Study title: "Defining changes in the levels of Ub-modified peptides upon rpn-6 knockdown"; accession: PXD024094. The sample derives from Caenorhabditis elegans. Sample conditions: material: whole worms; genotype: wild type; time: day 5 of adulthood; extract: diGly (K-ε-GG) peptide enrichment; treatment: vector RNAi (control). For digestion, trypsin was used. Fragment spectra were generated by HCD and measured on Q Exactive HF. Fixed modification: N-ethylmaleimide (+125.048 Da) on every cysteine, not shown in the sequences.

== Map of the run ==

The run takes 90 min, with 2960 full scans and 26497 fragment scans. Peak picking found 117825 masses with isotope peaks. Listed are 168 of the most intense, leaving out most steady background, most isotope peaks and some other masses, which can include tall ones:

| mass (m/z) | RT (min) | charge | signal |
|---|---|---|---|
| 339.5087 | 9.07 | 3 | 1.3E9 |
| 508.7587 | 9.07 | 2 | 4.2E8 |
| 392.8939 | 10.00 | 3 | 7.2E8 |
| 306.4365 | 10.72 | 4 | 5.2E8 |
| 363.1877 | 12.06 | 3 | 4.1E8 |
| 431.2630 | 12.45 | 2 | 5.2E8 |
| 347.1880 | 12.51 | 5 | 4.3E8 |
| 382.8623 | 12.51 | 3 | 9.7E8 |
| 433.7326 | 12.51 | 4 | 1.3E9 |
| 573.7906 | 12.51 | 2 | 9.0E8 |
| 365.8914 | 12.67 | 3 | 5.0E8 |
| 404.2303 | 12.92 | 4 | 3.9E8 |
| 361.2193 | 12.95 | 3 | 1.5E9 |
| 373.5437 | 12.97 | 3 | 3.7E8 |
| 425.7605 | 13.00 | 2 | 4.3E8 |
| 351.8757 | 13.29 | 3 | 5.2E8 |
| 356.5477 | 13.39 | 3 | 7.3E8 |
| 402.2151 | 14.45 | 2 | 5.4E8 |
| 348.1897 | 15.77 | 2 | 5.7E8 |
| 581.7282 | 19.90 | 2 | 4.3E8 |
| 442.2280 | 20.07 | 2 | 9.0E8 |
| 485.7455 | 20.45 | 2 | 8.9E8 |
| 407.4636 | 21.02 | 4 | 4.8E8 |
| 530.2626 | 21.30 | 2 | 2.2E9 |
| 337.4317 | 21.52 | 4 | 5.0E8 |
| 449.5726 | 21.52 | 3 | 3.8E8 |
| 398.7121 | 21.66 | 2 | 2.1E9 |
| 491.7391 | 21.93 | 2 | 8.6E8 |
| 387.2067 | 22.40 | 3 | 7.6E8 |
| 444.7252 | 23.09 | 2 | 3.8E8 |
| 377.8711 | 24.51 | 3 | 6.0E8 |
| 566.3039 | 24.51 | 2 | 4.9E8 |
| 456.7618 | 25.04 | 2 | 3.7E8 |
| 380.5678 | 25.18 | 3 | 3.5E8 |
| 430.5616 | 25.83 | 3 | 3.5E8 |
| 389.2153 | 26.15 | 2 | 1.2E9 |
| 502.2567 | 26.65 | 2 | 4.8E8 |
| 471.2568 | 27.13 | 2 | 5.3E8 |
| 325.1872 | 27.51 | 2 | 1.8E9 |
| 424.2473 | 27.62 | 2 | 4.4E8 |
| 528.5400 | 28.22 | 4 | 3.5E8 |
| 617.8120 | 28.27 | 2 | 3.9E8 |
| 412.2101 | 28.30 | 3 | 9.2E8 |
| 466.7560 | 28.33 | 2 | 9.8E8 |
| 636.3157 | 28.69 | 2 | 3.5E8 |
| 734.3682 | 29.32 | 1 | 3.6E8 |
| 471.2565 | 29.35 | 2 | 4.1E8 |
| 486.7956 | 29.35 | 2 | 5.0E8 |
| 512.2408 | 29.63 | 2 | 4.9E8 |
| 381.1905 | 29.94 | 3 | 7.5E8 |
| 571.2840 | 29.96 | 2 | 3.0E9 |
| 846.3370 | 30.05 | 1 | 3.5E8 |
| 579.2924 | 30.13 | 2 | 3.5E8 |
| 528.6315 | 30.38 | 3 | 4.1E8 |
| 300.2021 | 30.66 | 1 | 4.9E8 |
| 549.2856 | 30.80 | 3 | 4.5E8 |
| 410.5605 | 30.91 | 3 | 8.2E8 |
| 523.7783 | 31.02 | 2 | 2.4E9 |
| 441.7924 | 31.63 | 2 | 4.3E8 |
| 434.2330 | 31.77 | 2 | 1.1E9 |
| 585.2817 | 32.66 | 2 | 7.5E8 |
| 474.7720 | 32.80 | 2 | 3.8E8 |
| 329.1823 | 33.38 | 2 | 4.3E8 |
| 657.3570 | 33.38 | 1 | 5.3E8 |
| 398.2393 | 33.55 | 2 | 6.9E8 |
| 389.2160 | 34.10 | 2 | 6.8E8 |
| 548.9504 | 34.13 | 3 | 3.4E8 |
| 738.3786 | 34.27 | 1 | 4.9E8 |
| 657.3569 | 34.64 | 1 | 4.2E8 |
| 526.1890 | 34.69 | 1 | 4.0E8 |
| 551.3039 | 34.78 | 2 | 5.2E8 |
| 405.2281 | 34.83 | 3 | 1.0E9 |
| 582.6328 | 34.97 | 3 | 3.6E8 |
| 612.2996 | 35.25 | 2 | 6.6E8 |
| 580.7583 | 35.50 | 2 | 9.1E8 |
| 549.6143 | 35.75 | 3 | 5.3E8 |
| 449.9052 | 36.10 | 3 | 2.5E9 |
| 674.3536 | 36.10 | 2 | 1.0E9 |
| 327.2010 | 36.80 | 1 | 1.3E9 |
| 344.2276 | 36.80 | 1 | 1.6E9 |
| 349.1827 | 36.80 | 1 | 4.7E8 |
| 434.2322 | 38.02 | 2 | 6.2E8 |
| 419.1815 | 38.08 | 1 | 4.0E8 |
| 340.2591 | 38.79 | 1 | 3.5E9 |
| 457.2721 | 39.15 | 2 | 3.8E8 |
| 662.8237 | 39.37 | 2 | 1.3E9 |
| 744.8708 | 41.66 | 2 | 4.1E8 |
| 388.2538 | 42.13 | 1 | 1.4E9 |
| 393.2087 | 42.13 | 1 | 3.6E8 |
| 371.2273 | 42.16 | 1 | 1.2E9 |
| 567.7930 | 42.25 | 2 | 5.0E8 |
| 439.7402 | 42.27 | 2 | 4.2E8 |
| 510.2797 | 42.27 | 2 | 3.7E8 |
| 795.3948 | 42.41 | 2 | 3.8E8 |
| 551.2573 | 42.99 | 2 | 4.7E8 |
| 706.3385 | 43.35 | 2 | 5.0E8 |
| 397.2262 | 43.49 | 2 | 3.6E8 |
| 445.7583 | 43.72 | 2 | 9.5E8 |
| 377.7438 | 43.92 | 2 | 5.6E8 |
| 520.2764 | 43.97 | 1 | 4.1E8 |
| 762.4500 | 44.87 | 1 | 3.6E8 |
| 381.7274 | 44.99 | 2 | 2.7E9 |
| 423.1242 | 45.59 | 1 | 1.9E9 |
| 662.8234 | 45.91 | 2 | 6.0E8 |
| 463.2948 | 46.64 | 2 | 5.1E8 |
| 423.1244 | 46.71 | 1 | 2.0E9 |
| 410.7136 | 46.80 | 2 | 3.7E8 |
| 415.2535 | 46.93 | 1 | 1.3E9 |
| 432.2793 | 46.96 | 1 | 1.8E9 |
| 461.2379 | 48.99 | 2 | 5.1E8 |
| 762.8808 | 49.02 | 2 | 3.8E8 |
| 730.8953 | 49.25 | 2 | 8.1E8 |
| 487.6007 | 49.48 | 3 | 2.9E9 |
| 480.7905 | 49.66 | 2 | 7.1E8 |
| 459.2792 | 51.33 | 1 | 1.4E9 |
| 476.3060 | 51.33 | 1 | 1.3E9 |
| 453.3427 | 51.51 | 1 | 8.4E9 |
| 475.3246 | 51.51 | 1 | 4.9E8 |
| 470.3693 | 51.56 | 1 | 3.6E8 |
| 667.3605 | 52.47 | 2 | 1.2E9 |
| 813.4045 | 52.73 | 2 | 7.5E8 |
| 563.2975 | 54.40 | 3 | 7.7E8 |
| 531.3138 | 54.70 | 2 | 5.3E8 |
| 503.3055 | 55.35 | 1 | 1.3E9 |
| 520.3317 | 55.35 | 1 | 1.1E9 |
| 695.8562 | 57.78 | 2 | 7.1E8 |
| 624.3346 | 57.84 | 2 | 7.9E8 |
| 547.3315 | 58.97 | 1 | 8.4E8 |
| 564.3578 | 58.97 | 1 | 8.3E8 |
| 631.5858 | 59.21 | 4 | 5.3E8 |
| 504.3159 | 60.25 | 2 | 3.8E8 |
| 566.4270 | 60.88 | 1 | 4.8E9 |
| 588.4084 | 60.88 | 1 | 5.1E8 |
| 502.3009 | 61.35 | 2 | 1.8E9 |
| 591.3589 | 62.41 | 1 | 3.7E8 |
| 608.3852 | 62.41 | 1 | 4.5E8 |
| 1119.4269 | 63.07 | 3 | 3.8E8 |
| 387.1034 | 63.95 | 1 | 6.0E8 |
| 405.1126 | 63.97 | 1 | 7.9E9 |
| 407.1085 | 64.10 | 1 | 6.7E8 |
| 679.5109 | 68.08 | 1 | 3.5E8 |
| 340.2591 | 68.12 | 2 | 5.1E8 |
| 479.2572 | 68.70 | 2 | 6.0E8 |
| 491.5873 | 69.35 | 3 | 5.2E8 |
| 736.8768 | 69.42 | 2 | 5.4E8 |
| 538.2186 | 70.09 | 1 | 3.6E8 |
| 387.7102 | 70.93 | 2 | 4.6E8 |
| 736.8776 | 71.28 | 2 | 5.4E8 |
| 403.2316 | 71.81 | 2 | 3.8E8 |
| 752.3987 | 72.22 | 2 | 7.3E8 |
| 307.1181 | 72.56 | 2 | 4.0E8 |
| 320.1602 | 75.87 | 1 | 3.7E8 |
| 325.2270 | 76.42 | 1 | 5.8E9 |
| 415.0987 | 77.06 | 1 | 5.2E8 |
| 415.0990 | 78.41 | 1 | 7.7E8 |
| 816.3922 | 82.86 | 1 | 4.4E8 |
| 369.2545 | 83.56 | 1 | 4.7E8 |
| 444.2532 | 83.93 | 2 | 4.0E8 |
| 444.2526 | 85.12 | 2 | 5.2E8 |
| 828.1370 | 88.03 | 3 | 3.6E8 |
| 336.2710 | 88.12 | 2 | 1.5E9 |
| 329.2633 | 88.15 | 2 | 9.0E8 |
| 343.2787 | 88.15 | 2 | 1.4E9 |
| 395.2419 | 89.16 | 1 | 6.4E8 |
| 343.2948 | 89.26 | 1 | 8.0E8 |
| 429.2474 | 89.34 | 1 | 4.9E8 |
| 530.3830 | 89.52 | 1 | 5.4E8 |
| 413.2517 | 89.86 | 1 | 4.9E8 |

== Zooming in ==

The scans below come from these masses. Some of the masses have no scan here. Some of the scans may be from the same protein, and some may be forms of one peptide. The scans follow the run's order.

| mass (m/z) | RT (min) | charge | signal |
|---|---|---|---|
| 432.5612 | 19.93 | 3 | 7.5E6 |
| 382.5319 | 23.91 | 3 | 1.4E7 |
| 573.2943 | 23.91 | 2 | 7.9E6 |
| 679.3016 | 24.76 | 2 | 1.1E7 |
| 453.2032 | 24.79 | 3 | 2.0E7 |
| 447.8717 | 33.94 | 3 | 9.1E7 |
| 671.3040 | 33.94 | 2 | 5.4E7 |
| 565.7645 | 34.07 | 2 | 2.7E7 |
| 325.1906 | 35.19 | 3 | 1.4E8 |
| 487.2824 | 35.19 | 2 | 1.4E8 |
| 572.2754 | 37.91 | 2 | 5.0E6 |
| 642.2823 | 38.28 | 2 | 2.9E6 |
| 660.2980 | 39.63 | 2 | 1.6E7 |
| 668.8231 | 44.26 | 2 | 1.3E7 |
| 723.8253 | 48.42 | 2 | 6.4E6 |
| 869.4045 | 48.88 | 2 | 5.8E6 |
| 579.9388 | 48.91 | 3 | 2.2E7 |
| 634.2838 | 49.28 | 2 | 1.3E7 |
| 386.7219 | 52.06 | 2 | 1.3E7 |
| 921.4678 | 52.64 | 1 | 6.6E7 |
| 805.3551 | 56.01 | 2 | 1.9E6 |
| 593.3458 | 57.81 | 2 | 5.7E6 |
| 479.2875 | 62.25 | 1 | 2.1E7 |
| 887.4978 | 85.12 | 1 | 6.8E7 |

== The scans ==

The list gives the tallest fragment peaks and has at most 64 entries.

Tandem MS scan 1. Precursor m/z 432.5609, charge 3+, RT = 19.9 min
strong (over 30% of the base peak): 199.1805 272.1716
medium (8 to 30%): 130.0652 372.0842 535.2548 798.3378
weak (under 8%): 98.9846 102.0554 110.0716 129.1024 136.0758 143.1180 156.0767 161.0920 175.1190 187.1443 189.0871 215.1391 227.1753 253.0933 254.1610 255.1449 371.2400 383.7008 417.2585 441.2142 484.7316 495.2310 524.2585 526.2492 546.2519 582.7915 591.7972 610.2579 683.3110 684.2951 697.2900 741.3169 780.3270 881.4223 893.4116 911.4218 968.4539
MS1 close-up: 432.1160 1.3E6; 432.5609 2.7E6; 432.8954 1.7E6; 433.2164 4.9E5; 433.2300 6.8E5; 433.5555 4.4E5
Fragment assignments: y1 = 175.1190; y2 = 272.1716; y4 = 524.2585; y5++ = 383.7008; y6 = 881.4223; y6++ = 441.2142; y7 = 968.4539; y7++ = 484.7316; y8++ = 535.2548; y9++ = 591.7972; b2 = 227.1753; y2-H2O = 254.1610; y2-NH3 = 255.1449; y8-H2O++ = 526.2492; y9-H2O++ = 582.7915; a2 = 199.1805; int. TS-CO = 161.0920; int. IT-CO = 187.1443; int. TS = 189.0871; int. IT = 215.1391; int. HD = 253.0933; int. DK[GG]H = 495.2310; int. TSDK[GG] = 546.2519; int. DK[GG]HD = 610.2579; imm(H) = 110.0716
Match: IITSDK[GG]HDPR
Estimated confidence: 99%

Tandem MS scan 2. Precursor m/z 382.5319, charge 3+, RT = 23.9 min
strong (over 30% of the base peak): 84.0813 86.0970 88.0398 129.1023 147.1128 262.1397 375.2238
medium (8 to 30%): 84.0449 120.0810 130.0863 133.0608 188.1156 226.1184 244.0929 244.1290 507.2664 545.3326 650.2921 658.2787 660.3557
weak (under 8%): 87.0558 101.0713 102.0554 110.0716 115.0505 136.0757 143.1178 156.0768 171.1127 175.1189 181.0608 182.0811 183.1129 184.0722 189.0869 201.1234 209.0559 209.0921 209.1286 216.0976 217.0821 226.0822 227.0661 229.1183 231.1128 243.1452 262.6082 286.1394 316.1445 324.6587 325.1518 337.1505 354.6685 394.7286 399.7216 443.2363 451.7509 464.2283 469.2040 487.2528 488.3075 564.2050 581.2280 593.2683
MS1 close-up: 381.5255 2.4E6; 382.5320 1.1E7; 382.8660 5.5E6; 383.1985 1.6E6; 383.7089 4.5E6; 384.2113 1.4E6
Fragment assignments: y1 = 147.1128; y2 = 262.1397; y3 = 375.2238; y3++ = 188.1156; y4 = 488.3075; y5 = 545.3326; y6 = 660.3557; y7++ = 394.7286; y8++ = 451.7509; b2 = 244.0929; b6 = 658.2787; y1-H2O = 129.1023; y1-NH3 = 130.0863; y2-H2O = 244.1290; y8-NH3++ = 443.2363; y9-NH3++ = 507.2664; b2-H2O = 226.0822; b2-NH3 = 227.0661; b4-NH3 = 469.2040; a1 = 88.0398; a2 = 216.0976; int. GI-CO = 143.1178; int. GI = 171.1127; int. ID-CO = 201.1234; int. ID = 229.1183; int. NK = 243.1452; int. DGI = 286.1394; imm(Q-NH3) = 84.0449; imm(K-NH3) = 84.0813; imm(L/I) = 86.0970; imm(N) = 87.0558; imm(Q) = 101.0713
Match: DQNKDGIIDK
Estimated confidence: 99%

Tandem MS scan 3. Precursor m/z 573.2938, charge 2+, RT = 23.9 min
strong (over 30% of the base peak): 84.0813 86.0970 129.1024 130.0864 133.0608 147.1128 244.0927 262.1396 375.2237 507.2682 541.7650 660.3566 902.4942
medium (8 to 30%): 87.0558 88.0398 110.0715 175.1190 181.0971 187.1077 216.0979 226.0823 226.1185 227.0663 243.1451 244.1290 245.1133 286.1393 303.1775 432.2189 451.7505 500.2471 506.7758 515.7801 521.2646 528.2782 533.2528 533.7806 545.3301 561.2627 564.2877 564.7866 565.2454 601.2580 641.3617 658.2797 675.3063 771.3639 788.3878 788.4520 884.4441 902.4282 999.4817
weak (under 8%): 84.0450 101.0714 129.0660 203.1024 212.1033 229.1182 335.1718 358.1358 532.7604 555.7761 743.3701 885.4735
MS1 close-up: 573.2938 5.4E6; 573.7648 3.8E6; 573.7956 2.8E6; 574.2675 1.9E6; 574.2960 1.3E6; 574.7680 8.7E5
The same neutral mass as scan 2, at another charge and at about the same time. The peaks in common include that scan's b2, b6, y1, y2, y3, y5, y6 and y8++.
Fragment assignments: y1 = 147.1128; y2 = 262.1396; y3 = 375.2237; y5 = 545.3301; y6 = 660.3566; y7 = 788.4520; y8 = 902.4942; y8++ = 451.7505; y9++ = 515.7801; b2 = 244.0927; b3 = 358.1358; b5 = 601.2580; b6 = 658.2797; b7 = 771.3639; b8 = 884.4441; b9 = 999.4817; y1-H2O = 129.1024; y1-NH3 = 130.0864; y2-H2O = 244.1290; y2-NH3 = 245.1133; y8-NH3 = 885.4735; y9-H2O++ = 506.7758; y9-NH3++ = 507.2682; b2-H2O = 226.0823; b2-NH3 = 227.0663; a1 = 88.0398; a2 = 216.0979; a7 = 743.3701; p-H2O++ = 564.2877; int. ID = 229.1182; int. NK = 243.1451; int. DGI = 286.1393; imm(Q-NH3) = 84.0450; imm(K-NH3) = 84.0813; imm(L/I) = 86.0970; imm(N) = 87.0558; imm(Q) = 101.0714
Match: DQNKDGIIDK
Estimated confidence: 99%

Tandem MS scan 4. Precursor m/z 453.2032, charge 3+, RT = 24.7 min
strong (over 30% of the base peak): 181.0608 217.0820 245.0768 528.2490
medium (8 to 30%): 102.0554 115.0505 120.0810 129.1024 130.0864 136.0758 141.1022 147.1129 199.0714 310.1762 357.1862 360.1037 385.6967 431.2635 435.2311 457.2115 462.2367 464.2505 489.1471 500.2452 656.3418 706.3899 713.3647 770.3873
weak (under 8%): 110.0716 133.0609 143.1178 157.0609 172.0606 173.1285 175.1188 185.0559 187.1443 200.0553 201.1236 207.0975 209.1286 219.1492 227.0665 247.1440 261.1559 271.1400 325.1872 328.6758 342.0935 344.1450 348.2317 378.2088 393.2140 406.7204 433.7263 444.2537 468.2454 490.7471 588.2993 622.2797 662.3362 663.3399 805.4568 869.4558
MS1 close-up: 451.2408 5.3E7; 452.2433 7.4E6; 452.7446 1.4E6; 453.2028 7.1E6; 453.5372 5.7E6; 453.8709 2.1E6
Fragment assignments: y1 = 147.1129; y2 = 310.1762; y3 = 457.2115; y4 = 528.2490; y5 = 770.3873; y5++ = 385.6967; y6 = 869.4558; y6++ = 435.2311; b2 = 245.0768; b3 = 360.1037; b4 = 489.1471; y1-H2O = 129.1024; y1-NH3 = 130.0864; y3-CH4SO = 393.2140; y4-CH4SO = 464.2505; y5-CH4SO = 706.3899; y6-CH4SO = 805.4568; y7-H2O++ = 490.7471; b2-H2O = 227.0665; b3-H2O = 342.0935; a2 = 217.0820; int. DEV = 344.1450; imm(E) = 102.0554; imm(Y) = 136.0758
Match: DEDEVK[GG]AM[Oxidation]YK
Estimated confidence: 99%

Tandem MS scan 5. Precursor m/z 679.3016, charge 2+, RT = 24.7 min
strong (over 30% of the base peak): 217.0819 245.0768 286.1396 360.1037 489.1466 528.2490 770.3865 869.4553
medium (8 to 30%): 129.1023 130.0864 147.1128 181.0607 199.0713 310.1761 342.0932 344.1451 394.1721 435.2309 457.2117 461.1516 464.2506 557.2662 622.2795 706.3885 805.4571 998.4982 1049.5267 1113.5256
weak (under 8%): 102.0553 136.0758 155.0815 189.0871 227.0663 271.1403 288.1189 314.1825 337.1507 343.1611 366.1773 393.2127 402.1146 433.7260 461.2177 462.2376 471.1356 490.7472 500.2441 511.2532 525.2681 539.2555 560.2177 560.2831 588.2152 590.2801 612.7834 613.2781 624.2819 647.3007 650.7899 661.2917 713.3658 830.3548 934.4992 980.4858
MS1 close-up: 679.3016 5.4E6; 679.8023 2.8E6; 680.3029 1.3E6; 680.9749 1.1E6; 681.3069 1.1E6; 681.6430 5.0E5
Same neutral mass as scan 4, at another charge and at about the same time. The peaks in common include that scan's b4, y1, y2, y3, y4, y5, y6 and y6++.
Fragment assignments: y1 = 147.1128; y2 = 310.1761; y3 = 457.2117; y4 = 528.2490; y5 = 770.3865; y6 = 869.4553; y6++ = 435.2309; y7 = 998.4982; y8 = 1113.5256; y8++ = 557.2662; b2 = 245.0768; b3 = 360.1037; b4 = 489.1466; b5 = 588.2152; b6 = 830.3548; y1-H2O = 129.1023; y1-NH3 = 130.0864; y3-CH4SO = 393.2127; y4-CH4SO = 464.2506; y5-CH4SO = 706.3885; y6-CH4SO = 805.4571; y7-CH4SO = 934.4992; y7-H2O = 980.4858; y7-H2O++ = 490.7472; y8-CH4SO = 1049.5267; y8-CH4SO++ = 525.2681; y9-H2O++ = 612.7834; y9-NH3++ = 613.2781; b2-H2O = 227.0663; b3-H2O = 342.0932; b4-H2O = 471.1356; a2 = 217.0819; a4 = 461.1516; a5 = 560.2177; p-CH4SO++ = 647.3007; int. K[GG]A = 314.1825; int. DEV = 344.1451; int. K[GG]AM[Oxidation] = 461.2177; int. VK[GG]AM[Oxidation] = 560.2831; int. K[GG]AM[Oxidation]Y = 624.2819; imm(E) = 102.0553; imm(Y) = 136.0758
Match: DEDEVK[GG]AM[Oxidation]YK
Estimated confidence: 99%

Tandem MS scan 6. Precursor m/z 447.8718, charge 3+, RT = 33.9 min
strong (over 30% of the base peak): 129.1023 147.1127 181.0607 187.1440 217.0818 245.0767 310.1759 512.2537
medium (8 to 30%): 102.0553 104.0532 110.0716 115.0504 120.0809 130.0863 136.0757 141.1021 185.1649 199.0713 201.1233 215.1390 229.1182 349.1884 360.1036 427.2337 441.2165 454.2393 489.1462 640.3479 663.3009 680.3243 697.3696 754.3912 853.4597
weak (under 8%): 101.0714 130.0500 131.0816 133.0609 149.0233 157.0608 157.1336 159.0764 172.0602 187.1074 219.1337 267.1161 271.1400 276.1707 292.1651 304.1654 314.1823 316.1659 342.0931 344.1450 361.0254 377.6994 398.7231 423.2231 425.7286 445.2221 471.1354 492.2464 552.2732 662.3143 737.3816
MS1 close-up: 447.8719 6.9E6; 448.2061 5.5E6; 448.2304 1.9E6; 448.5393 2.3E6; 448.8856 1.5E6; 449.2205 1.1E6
Relative to scan 4, the neutral mass is about 15.99 Da lighter. The peaks in common include that scan's b2, b3, b4, y1 and y2. Shifted by that mass, divided by the ion's charge: that scan's y3 to 441.2165, y4 to 512.2537, y5 to 754.3912, y5++ to 377.6994, y6 to 853.4597.
Fragment assignments: y1 = 147.1127; y2 = 310.1759; y3 = 441.2165; y4 = 512.2537; y5 = 754.3912; y5++ = 377.6994; y6 = 853.4597; y6++ = 427.2337; b2 = 245.0767; b3 = 360.1036; b4 = 489.1462; y1-H2O = 129.1023; y1-NH3 = 130.0863; y2-H2O = 292.1651; b3-H2O = 342.0931; b4-H2O = 471.1354; a2 = 217.0818; int. EV-CO = 201.1233; int. EV = 229.1182; int. K[GG]A = 314.1823; int. DEV = 344.1450; int. K[GG]AM = 445.2221; imm(E) = 102.0553; imm(M) = 104.0532; imm(Y) = 136.0757
Match: DEDEVK[GG]AMYK
Estimated confidence: 99%

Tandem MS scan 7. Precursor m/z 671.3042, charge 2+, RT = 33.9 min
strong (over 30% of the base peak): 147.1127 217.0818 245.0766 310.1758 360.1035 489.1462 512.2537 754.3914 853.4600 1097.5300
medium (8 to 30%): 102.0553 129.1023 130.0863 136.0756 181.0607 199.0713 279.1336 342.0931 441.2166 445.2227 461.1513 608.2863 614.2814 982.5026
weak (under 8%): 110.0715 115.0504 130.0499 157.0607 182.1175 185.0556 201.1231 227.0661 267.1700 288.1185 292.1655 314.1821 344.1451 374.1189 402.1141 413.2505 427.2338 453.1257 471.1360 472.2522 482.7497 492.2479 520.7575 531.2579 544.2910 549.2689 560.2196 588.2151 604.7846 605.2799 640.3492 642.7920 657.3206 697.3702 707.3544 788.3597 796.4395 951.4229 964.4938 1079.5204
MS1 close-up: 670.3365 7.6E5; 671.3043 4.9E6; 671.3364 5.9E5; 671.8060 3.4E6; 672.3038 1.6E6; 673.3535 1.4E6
The same neutral mass as scan 6, at another charge and at about the same time. Shared peaks include scan 6's b4, y1, y2, y3, y4, y5, y6 and y6++.
Fragment assignments: y1 = 147.1127; y2 = 310.1758; y3 = 441.2166; y4 = 512.2537; y5 = 754.3914; y6 = 853.4600; y6++ = 427.2338; y7 = 982.5026; y8 = 1097.5300; y8++ = 549.2689; b2 = 245.0766; b3 = 360.1035; b4 = 489.1462; b5 = 588.2151; y1-H2O = 129.1023; y1-NH3 = 130.0863; y2-H2O = 292.1655; y7-H2O = 964.4938; y7-H2O++ = 482.7497; y8-H2O = 1079.5204; y9-H2O++ = 604.7846; y9-NH3++ = 605.2799; b2-H2O = 227.0661; b3-H2O = 342.0931; b4-H2O = 471.1360; a2 = 217.0818; a4 = 461.1513; a5 = 560.2196; int. K[GG]A = 314.1821; int. DEV = 344.1451; int. EDE = 374.1189; int. VK[GG]A = 413.2505; int. K[GG]AM = 445.2227; int. VK[GG]AM = 544.2910; int. K[GG]AMY = 608.2863; imm(E) = 102.0553; imm(Y) = 136.0756
Match: DEDEVK[GG]AMYK
Estimated confidence: 99%

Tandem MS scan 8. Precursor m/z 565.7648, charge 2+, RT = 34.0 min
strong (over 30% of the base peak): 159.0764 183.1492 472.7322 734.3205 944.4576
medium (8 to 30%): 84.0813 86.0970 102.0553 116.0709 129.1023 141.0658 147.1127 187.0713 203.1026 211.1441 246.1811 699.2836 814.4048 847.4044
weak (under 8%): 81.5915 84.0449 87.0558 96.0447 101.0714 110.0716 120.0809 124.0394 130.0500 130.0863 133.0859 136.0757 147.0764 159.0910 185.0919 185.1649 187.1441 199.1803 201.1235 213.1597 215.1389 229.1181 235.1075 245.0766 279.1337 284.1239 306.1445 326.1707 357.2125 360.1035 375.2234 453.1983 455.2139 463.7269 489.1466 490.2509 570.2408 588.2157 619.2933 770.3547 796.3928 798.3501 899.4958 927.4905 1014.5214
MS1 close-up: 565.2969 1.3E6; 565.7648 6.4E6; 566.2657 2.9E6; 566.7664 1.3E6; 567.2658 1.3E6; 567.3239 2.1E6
Fragment assignments: y1 = 147.1127; y2 = 246.1811; y3 = 375.2234; y4 = 490.2509; y5 = 619.2933; y6 = 734.3205; y7 = 847.4044; y8 = 944.4576; y8++ = 472.7322; b2 = 187.0713; b3 = 284.1239; y1-H2O = 129.1023; y1-NH3 = 130.0863; y3-H2O = 357.2125; y8-H2O++ = 463.7269; a2 = 159.0764; int. PL-CO = 183.1492; int. LD-CO = 201.1235; int. PL = 211.1441; int. LD = 229.1181; int. DE = 245.0766; int. PLD = 326.1707; int. DED = 360.1035; int. EPLD = 455.2139; int. DEDE = 489.1466; int. PLDED = 570.2408; int. PLDEDE = 699.2836; imm(E-H2O) = 84.0449; imm(K-NH3) = 84.0813; imm(L/I) = 86.0970; imm(E) = 102.0553
Match: GEPLDEDEVK
Estimated confidence: 99%

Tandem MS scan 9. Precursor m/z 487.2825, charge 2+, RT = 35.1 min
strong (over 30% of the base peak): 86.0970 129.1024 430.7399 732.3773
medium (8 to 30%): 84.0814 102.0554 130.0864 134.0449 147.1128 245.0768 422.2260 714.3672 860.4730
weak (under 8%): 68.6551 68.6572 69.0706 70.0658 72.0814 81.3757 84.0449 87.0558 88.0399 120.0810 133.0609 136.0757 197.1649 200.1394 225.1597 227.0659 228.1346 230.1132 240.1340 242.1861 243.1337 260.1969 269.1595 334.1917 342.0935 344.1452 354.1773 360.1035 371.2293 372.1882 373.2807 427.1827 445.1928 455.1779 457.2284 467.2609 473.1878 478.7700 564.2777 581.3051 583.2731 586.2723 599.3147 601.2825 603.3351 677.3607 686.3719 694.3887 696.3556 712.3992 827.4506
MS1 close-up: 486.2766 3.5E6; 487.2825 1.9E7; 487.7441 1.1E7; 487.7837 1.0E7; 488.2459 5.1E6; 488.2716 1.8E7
Fragment assignments: y1 = 147.1128; y2 = 260.1969; y3 = 373.2807; y5 = 603.3351; y6 = 732.3773; y7 = 860.4730; y7++ = 430.7399; b2 = 242.1861; b3 = 371.2293; b5 = 601.2825; b6 = 714.3672; b7 = 827.4506; y1-H2O = 129.1024; y1-NH3 = 130.0864; y7-NH3++ = 422.2260; b2-NH3 = 225.1597; b5-H2O = 583.2731; b6-H2O = 696.3556; a6 = 686.3719; p-NH3++ = 478.7700; int. ED-H2O = 227.0659; int. ED = 245.0768; int. EDD-H2O = 342.0935; int. DDL = 344.1452; int. EDD = 360.1035; int. DDLI = 457.2284; int. EDDL = 473.1878; imm(E-H2O) = 84.0449; imm(K-NH3) = 84.0814; imm(L/I) = 86.0970; imm(D) = 88.0399; imm(E) = 102.0554
Match: IKEDDLIK
Estimated confidence: 95%

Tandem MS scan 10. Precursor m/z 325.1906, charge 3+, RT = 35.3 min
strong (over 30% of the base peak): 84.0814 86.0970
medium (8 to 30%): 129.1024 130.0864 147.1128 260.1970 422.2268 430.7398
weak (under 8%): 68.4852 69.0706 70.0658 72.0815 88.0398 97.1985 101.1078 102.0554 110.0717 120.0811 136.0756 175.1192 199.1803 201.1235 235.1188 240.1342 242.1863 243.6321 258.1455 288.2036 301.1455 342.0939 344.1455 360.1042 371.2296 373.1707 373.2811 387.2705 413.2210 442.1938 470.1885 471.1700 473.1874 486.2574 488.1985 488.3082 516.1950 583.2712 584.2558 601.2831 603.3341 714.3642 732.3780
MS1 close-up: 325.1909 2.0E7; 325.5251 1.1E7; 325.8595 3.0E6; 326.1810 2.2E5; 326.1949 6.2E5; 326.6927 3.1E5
The same neutral mass as scan 9, in a different charge state and at about the same time. The peaks in common include that scan's b5, b6, y1, y2, y3, y5, y6 and y7++.
Fragment assignments: y1 = 147.1128; y2 = 260.1970; y3 = 373.2811; y4 = 488.3082; y5 = 603.3341; y6 = 732.3780; y7++ = 430.7398; b2 = 242.1863; b3 = 371.2296; b4 = 486.2574; b4++ = 243.6321; b5 = 601.2831; b5++ = 301.1455; b6 = 714.3642; y1-H2O = 129.1024; y1-NH3 = 130.0864; y7-NH3++ = 422.2268; b4-NH3++ = 235.1188; b5-H2O = 583.2712; b5-NH3 = 584.2558; int. KE-H2O = 240.1342; int. KE = 258.1455; int. EDD-H2O = 342.0939; int. DDL = 344.1455; int. EDD = 360.1042; int. KED = 373.1707; int. EDDL = 473.1874; int. KEDD = 488.1985; imm(K-NH3) = 84.0814; imm(L/I) = 86.0970; imm(D) = 88.0398; imm(K) = 101.1078; imm(E) = 102.0554
Match: IKEDDLIK
Estimated confidence: 99%

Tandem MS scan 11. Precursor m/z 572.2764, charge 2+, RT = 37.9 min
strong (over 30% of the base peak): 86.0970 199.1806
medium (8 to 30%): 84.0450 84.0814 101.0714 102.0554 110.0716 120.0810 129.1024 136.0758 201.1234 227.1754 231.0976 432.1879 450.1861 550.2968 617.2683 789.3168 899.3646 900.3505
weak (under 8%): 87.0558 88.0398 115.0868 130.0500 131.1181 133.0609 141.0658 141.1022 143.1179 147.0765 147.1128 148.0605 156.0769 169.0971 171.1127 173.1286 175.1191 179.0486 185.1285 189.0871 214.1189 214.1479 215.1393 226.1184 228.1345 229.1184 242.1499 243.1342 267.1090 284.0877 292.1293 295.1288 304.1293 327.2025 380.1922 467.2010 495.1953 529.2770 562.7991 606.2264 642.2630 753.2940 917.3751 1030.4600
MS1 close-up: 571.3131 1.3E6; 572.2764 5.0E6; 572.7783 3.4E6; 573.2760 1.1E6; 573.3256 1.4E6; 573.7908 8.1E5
Fragment assignments: y1 = 148.0605; y2 = 295.1288; y3 = 432.1879; y5 = 617.2683; y7 = 789.3168; y8 = 917.3751; y9 = 1030.4600; b2 = 227.1754; y1-H2O = 130.0500; y8-H2O = 899.3646; y8-NH3 = 900.3505; y8-H2O++ = 450.1861; a2 = 199.1806; int. LQ = 242.1499; imm(E-H2O) = 84.0450; imm(L/I) = 86.0970; imm(D) = 88.0398; imm(Q) = 101.0714; imm(E) = 102.0554; imm(H) = 110.0716; imm(F) = 120.0810
Match: ILQGDGQHFE
Estimated confidence: 99%

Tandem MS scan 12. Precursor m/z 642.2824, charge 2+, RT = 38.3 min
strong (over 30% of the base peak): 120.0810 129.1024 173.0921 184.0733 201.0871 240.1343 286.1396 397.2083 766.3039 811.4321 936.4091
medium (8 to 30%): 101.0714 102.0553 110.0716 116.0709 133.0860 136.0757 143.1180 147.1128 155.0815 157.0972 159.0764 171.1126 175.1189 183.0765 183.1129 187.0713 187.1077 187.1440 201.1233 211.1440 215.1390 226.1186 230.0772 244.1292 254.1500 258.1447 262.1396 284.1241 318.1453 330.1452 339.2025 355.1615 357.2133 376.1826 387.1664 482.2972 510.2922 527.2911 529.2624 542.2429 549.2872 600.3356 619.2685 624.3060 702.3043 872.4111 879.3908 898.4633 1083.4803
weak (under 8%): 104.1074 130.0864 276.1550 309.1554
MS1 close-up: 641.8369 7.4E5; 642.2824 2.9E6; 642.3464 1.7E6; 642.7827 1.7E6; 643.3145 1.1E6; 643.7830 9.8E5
Fragment assignments: y2 = 262.1396; y3 = 376.1826; y5 = 619.2685; y6 = 766.3039; y7 = 879.3908; y8 = 936.4091; y9 = 1083.4803; y9++ = 542.2429; b2 = 201.0871; y2-H2O = 244.1292; y6-CH4SO = 702.3043; y8-CH4SO = 872.4111; b2-H2O = 183.0765; b3-H2O = 330.1452; b4-H2O = 387.1664; a1 = 102.0553; a2 = 173.0921; imm(Q) = 101.0714; imm(F) = 120.0810
Match: EAFGIM[Oxidation]DQNKD
Estimated confidence: 99%

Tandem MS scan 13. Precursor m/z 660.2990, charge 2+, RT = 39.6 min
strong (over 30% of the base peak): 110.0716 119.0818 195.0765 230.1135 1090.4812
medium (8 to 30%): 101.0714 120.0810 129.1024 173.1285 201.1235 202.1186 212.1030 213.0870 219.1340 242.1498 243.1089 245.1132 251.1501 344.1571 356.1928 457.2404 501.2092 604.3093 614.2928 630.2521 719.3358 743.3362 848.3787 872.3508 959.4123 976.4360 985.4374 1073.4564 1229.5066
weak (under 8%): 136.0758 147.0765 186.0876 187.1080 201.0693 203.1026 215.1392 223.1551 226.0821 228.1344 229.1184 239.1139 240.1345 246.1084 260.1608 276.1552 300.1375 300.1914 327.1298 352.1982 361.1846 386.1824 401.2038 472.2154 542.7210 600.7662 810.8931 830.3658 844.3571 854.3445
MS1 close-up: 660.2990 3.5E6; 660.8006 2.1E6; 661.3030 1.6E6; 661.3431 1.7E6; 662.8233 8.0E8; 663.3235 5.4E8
Fragment assignments: y2 = 219.1340; y3 = 356.1928; y4 = 457.2404; y5 = 604.3093; y6 = 719.3358; y7 = 848.3787; y8 = 976.4360; y9 = 1090.4812; b2 = 230.1135; b3 = 344.1571; b4 = 472.2154; y2-H2O = 201.1235; y7-H2O = 830.3658; y8-NH3 = 959.4123; y9-NH3 = 1073.4564; y10-H2O++ = 600.7662; b2-H2O = 212.1030; b2-NH3 = 213.0870; b3-NH3 = 327.1298; b9-NH3++ = 542.7210; a2 = 202.1186; int. HI-CO = 223.1551; int. TH = 239.1139; int. QN = 243.1089; int. HI = 251.1501; int. THI = 352.1982; int. FTH = 386.1824; int. DFTH = 501.2092; imm(Q) = 101.0714; imm(H) = 110.0716; imm(F) = 120.0810
Match: TQNQEDFTHIS
Estimated confidence: 99%

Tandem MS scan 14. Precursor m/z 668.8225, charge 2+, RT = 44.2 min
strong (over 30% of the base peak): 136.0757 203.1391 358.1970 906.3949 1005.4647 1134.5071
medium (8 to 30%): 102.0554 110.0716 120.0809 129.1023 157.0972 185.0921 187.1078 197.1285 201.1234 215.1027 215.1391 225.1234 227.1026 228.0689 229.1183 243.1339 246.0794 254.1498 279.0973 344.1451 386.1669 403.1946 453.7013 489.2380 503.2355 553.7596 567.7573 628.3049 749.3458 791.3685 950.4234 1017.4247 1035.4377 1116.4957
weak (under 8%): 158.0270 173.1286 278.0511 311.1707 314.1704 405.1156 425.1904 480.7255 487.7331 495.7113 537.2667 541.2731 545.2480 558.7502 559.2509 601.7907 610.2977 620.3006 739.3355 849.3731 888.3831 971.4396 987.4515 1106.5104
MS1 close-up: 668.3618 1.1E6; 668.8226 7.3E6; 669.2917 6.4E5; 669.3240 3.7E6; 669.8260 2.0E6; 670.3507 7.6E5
Fragment assignments: y2 = 203.1391; b2 = 185.0921; b4 = 386.1669; b5 = 628.3049; b6 = 791.3685; b7 = 906.3949; b7++ = 453.7013; b8 = 1005.4647; b8++ = 503.2355; b9 = 1134.5071; b9++ = 567.7573; y3-H2O = 314.1704; b5-H2O = 610.2977; b7-H2O = 888.3831; b8-H2O = 987.4515; b9-H2O = 1116.4957; b9-H2O++ = 558.7502; a2 = 157.0972; a9 = 1106.5104; int. DV-CO = 187.1078; int. VE-CO = 201.1234; int. DV = 215.1027; int. EI-CO = 215.1391; int. EI-H2O = 225.1234; int. VE = 229.1183; int. EI = 243.1339; int. YD = 279.0973; int. DVE = 344.1451; int. PSNK[GG] = 541.2731; int. K[GG]YDV = 620.3006; imm(E) = 102.0554; imm(Y) = 136.0757; b9-H2O++ 13C = 559.2509
Match: SPSNK[GG]YDVEIA
Estimated confidence: 98%

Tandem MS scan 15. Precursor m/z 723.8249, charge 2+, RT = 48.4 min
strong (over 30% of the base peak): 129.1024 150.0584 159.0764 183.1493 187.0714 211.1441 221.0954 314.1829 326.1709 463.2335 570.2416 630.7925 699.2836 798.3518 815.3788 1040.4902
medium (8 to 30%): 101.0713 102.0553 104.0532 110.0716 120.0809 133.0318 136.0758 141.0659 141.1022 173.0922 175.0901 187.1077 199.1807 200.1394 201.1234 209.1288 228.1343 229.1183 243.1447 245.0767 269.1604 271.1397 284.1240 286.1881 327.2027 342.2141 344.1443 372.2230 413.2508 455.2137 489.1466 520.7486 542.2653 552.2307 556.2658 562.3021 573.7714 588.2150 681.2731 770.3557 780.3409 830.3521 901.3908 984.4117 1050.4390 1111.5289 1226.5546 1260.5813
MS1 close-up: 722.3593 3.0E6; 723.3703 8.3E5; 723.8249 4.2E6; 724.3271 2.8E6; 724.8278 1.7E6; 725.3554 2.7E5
Relative to scan 8, the neutral mass is about 316.12 Da heavier. Shared peaks include scan 8's b2 and b3. Moved by the same mass, divided by the ion's charge: that scan's y1 to 463.2335 (y3 here), y2 to 562.3021 (y4 here), y6 to 1050.4390 (y8 here), y8 to 1260.5813 (y10 here), y8++ to 630.7925 (y10++ here).
Fragment assignments: y1 = 150.0584; y2 = 221.0954; y3 = 463.2335; y4 = 562.3021; y8 = 1050.4390; y10 = 1260.5813; y10++ = 630.7925; b2 = 187.0714; b3 = 284.1240; b9 = 984.4117; b10 = 1226.5546; a2 = 159.0764; int. PLD = 326.1709; int. DEV = 344.1443; int. VK[GG]A = 413.2508; int. EPLD = 455.2137; int. DEDE = 489.1466; int. PLDED = 570.2416; int. PLDEDE = 699.2836; imm(E) = 102.0553; imm(M) = 104.0532
Match: GEPLDEDEVK[GG]AM
Estimated confidence: 99%

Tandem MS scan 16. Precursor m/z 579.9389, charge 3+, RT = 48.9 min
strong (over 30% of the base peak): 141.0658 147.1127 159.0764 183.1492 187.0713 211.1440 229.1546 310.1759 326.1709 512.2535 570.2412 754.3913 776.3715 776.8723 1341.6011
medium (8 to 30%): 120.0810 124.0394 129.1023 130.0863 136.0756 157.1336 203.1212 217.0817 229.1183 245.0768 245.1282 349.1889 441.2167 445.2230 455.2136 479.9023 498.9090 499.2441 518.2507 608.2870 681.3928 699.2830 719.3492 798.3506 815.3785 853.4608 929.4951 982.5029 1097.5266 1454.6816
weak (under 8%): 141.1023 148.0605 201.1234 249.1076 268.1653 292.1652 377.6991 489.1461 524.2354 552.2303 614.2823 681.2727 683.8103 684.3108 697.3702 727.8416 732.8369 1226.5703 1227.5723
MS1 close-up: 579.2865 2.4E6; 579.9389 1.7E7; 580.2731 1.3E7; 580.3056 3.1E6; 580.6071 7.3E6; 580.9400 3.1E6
Relative to scan 15, this peptide measures about 291.16 Da heavier. The peaks in common include that scan's b2. Shifted by that mass: scan 15's y1 to 441.2167 (y3 here), y2 to 512.2535 (y4 here), y3 to 754.3913 (y5 here), y4 to 853.4608 (y6 here), y8 to 1341.6011 (y10 here).
Fragment assignments: y1 = 147.1127; y2 = 310.1759; y3 = 441.2167; y4 = 512.2535; y5 = 754.3913; y5++ = 377.6991; y6 = 853.4608; y7 = 982.5029; y8 = 1097.5266; y10 = 1341.6011; y11 = 1454.6816; y11++ = 727.8416; y12++ = 776.3715; b2 = 187.0713; y1-H2O = 129.1023; y1-NH3 = 130.0863; y2-H2O = 292.1652; a2 = 159.0764; int. PL-CO = 183.1492; int. LD-CO = 201.1234; int. PL = 211.1440; int. DE-CO = 217.0817; int. LD = 229.1183; int. DE = 245.0768; int. PLD = 326.1709; int. K[GG]AM = 445.2230; int. EPLD = 455.2136; int. DEDE = 489.1461; int. PLDED = 570.2412; int. K[GG]AMY = 608.2870; int. PLDEDE = 699.2830; imm(Y) = 136.0756; y12++ 13C = 776.8723
Match: GEPLDEDEVK[GG]AMYK
Estimated confidence: 99%

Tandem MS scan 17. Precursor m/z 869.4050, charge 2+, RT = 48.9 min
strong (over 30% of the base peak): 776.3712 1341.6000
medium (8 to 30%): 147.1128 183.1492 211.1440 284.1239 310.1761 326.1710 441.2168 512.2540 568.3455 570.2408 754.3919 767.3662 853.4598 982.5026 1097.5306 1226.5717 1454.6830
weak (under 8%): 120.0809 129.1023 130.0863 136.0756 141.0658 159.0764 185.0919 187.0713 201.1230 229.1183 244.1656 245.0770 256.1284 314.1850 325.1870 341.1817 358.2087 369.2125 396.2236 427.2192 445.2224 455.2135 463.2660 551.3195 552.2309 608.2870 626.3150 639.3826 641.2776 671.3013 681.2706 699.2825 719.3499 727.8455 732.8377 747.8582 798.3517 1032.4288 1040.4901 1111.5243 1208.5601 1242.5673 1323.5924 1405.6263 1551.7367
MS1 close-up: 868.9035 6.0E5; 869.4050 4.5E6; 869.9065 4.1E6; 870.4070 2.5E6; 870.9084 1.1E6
The same neutral mass as scan 16, in a different charge state and at about the same time. The peaks in common include that scan's y5, y6, y7, y8, y10, y11, y11++ and y12++.
Fragment assignments: y1 = 147.1128; y2 = 310.1761; y3 = 441.2168; y4 = 512.2540; y5 = 754.3919; y6 = 853.4598; y7 = 982.5026; y8 = 1097.5306; y10 = 1341.6000; y10++ = 671.3013; y11 = 1454.6830; y11++ = 727.8455; y12 = 1551.7367; y12++ = 776.3712; b2 = 187.0713; b3 = 284.1239; b6 = 641.2776; y1-H2O = 129.1023; y1-NH3 = 130.0863; y10-H2O = 1323.5924; y12-H2O++ = 767.3662; a2 = 159.0764; a3 = 256.1284; int. PL-CO = 183.1492; int. LD-CO = 201.1230; int. PL = 211.1440; int. LD = 229.1183; int. DE = 245.0770; int. K[GG]A = 314.1850; int. PLD = 326.1710; int. K[GG]AM = 445.2224; int. EPLD = 455.2135; int. PLDED = 570.2408; int. K[GG]AMY = 608.2870; int. PLDEDE = 699.2825; imm(Y) = 136.0756
Match: GEPLDEDEVK[GG]AMYK
Estimated confidence: 99%

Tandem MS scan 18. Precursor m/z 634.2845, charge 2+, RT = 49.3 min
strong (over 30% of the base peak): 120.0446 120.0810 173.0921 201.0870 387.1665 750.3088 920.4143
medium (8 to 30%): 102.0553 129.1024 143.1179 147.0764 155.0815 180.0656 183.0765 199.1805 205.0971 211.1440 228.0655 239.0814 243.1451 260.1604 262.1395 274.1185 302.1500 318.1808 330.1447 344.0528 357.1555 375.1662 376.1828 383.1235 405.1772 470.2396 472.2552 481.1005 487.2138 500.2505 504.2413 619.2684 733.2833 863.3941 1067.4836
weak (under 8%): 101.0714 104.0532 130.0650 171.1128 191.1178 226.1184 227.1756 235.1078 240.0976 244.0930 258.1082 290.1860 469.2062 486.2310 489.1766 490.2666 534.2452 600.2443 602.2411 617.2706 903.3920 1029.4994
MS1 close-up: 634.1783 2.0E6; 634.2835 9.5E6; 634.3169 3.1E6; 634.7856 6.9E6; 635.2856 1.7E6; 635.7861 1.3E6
Against scan 12, this peptide measures about 16.00 Da lighter. Recurring here: scan 12's b2, y2, y3 and y5. Moved by the same mass, divided by the ion's charge: that scan's y6 to 750.3088, y7 to 863.3941, y8 to 920.4143, y9 to 1067.4836, y9++ to 534.2452.
Fragment assignments: y2 = 262.1395; y3 = 376.1828; y4 = 504.2413; y5 = 619.2684; y6 = 750.3088; y7 = 863.3941; y8 = 920.4143; y9 = 1067.4836; y9++ = 534.2452; b2 = 201.0870; b4 = 405.1772; y4-H2O = 486.2310; y4-NH3 = 487.2138; y5-NH3 = 602.2411; y6-NH3 = 733.2833; y8-NH3 = 903.3920; b2-H2O = 183.0765; b3-H2O = 330.1447; b4-H2O = 387.1665; b5-H2O = 500.2505; a1 = 102.0553; a2 = 173.0921; int. GI-CO = 143.1179; int. GI = 171.1128; int. FG = 205.0971; int. NK = 243.1451; int. DQ = 244.0930; int. FGI = 318.1808; int. MDQN = 489.1766; imm(Q) = 101.0714; imm(M) = 104.0532; imm(F) = 120.0810
Match: EAFGIMDQNKD
Estimated confidence: 99%

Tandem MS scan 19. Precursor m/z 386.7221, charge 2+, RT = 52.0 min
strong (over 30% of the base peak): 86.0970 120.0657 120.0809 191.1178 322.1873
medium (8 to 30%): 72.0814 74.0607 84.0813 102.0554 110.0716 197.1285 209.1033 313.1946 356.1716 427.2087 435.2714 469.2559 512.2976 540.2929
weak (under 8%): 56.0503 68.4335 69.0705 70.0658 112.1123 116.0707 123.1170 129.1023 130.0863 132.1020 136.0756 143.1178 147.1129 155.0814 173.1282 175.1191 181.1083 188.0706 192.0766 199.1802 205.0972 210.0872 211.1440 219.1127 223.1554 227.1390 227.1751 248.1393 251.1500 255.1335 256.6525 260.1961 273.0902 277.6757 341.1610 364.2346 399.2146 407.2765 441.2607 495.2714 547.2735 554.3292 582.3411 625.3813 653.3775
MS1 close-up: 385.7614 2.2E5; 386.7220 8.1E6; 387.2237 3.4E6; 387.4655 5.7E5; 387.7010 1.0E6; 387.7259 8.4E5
Fragment assignments: y1 = 120.0657; y5 = 554.3292; b2 = 219.1127; b4 = 427.2087; b5 = 540.2929; b6 = 653.3775; y1-H2O = 102.0554; a2 = 191.1178; a4 = 399.2146; a5 = 512.2976; a6 = 625.3813; int. AH-CO = 181.1083; int. LI-CO = 199.1802; int. AH = 209.1033; int. HL-CO = 223.1554; int. LI = 227.1751; int. HL = 251.1500; int. AHL = 322.1873; int. FAH = 356.1716; int. HLI = 364.2346; int. AHLI = 435.2714; int. FAHL = 469.2559; imm(T) = 74.0607; imm(L/I) = 86.0970; imm(H) = 110.0716; imm(F) = 120.0809
Match: AFAHLIT
Estimated confidence: 80%

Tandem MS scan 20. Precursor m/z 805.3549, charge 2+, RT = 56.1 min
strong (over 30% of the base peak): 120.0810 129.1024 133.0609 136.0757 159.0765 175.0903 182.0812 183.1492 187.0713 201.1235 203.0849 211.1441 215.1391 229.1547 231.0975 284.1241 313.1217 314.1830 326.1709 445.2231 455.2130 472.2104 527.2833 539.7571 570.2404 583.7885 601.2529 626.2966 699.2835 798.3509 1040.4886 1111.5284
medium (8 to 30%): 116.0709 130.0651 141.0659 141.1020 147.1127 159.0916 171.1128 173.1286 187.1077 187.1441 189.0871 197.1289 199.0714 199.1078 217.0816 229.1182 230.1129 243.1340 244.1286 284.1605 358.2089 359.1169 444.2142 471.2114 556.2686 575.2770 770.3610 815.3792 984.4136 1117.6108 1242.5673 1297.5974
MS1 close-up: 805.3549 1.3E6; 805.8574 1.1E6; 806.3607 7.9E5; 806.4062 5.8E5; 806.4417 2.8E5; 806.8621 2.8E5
Against scan 16, the neutral mass is about 128.10 Da lighter. Shared peaks include scan 16's b2. Moved by the same mass: that scan's y2 to 182.0812 (y1 here), y3 to 313.1217 (y2 here), y5 to 626.2966 (y4 here).
Fragment assignments: y1 = 182.0812; y2 = 313.1217; y4 = 626.2966; b2 = 187.0713; b3 = 284.1241; b9 = 984.4136; b11 = 1297.5974; a2 = 159.0765; imm(Y) = 136.0757
Match: GEPLDEDEVK[GG]AMY
Estimated confidence: 60%

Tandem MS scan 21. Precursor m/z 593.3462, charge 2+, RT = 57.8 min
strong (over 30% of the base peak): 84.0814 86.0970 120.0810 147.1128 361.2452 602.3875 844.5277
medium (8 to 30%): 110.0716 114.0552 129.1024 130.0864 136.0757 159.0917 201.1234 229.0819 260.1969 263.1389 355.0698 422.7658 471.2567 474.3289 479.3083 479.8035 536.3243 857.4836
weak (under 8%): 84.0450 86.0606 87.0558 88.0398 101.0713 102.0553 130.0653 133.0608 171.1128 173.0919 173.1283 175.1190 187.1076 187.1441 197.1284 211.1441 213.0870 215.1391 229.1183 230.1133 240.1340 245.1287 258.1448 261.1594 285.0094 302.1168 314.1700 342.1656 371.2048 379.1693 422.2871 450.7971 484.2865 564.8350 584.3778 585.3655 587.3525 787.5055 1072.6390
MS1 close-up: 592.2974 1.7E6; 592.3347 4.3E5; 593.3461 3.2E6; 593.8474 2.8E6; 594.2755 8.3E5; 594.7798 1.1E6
Fragment assignments: y1 = 147.1128; y2 = 260.1969; y3 = 361.2452; y4 = 474.3289; y5 = 602.3875; y6 = 844.5277; y6++ = 422.7658; y7++ = 479.3083; y8 = 1072.6390; b1 = 114.0552; b2 = 229.0819; b3 = 342.1656; y1-H2O = 129.1024; y1-NH3 = 130.0864; y5-H2O = 584.3778; y5-NH3 = 585.3655; a1 = 86.0606; a3 = 314.1700; int. IT-CO = 187.1441; int. IT-H2O = 197.1284; int. DL-CO = 201.1234; int. IT = 215.1391; int. DL = 229.1183; int. K[GG]Q = 371.2048; int. DLK[GG] = 471.2567; int. LK[GG]Q = 484.2865; imm(Q-NH3) = 84.0450; imm(K-NH3) = 84.0814; imm(L/I) = 86.0970; imm(D) = 88.0398; imm(Q) = 101.0713
Match: [Acetyl]-ADLK[GG]QITLK
Estimated confidence: 99%

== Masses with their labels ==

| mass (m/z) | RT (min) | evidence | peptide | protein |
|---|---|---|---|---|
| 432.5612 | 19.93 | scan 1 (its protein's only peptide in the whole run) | IITSDK[GG]HDPR | rpt-1 (rests on one peptide) |
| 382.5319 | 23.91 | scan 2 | DQNKDGIIDK | mlc-1 (or a close relative) |
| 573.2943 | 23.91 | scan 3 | DQNKDGIIDK | mlc-1 (or a close relative) |
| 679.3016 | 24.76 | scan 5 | DEDEVK[GG]AM[Oxidation]YK | mlc-1 (or a close relative) |
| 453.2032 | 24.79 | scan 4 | DEDEVK[GG]AM[Oxidation]YK | mlc-1 (or a close relative) |
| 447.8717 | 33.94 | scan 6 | DEDEVK[GG]AMYK | mlc-1 (or a close relative) |
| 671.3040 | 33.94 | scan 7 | DEDEVK[GG]AMYK | mlc-1 (or a close relative) |
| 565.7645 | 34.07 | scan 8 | GEPLDEDEVK | mlc-1 (or a close relative) |
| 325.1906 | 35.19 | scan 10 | IKEDDLIK | mlc-1 (or a close relative) |
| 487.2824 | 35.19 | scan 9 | IKEDDLIK | mlc-1 (or a close relative) |
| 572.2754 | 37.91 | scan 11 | ILQGDGQHFE | NLPC_P60 domain-containing protein (G5EFE3) |
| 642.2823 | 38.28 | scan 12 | EAFGIM[Oxidation]DQNKD | mlc-1 (or a close relative) |
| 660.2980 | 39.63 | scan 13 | TQNQEDFTHIS | NLPC_P60 domain-containing protein (G5EFE3) |
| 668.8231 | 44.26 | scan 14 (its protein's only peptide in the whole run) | SPSNK[GG]YDVEIA | ubql-1 (rests on one peptide) |
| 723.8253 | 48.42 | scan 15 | GEPLDEDEVK[GG]AM | mlc-1 (or a close relative) |
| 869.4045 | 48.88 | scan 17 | GEPLDEDEVK[GG]AMYK | mlc-1 (or a close relative) |
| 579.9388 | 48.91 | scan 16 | GEPLDEDEVK[GG]AMYK | mlc-1 (or a close relative) |
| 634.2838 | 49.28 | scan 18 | EAFGIMDQNKD | mlc-1 (or a close relative) |
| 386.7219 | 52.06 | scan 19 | AFAHLIT (uncertain) | mlc-1 (or a close relative), if the peptide is right |
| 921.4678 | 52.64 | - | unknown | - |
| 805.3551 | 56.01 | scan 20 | GEPLDEDEVK[GG]AMY (uncertain) | mlc-1 (or a close relative), if the peptide is right |
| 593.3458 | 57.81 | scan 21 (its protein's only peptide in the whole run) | [Acetyl]-ADLK[GG]QITLK | cytb-5.1 (rests on one peptide) |
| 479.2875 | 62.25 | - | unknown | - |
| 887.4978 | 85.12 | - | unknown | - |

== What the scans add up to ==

- Scans 2, 3, 4, 5, 6, 7, 8, 9, 10, 12, 15, 16, 17 and 18: 7 peptides of Myosin regulatory light chain 1 (mlc-1, P19625). These scans cover residues 31-46, 113-120 and 127-140 of its 170 residues. Each could also come from a close relative. Scans 19 and 20 may belong here too.
- Scans 11 and 13: 2 peptides of NLPC_P60 domain-containing protein (CELE_H03A11.2, G5EFE3). These scans cover residues 392-402 and 416-425 of its 1218 residues.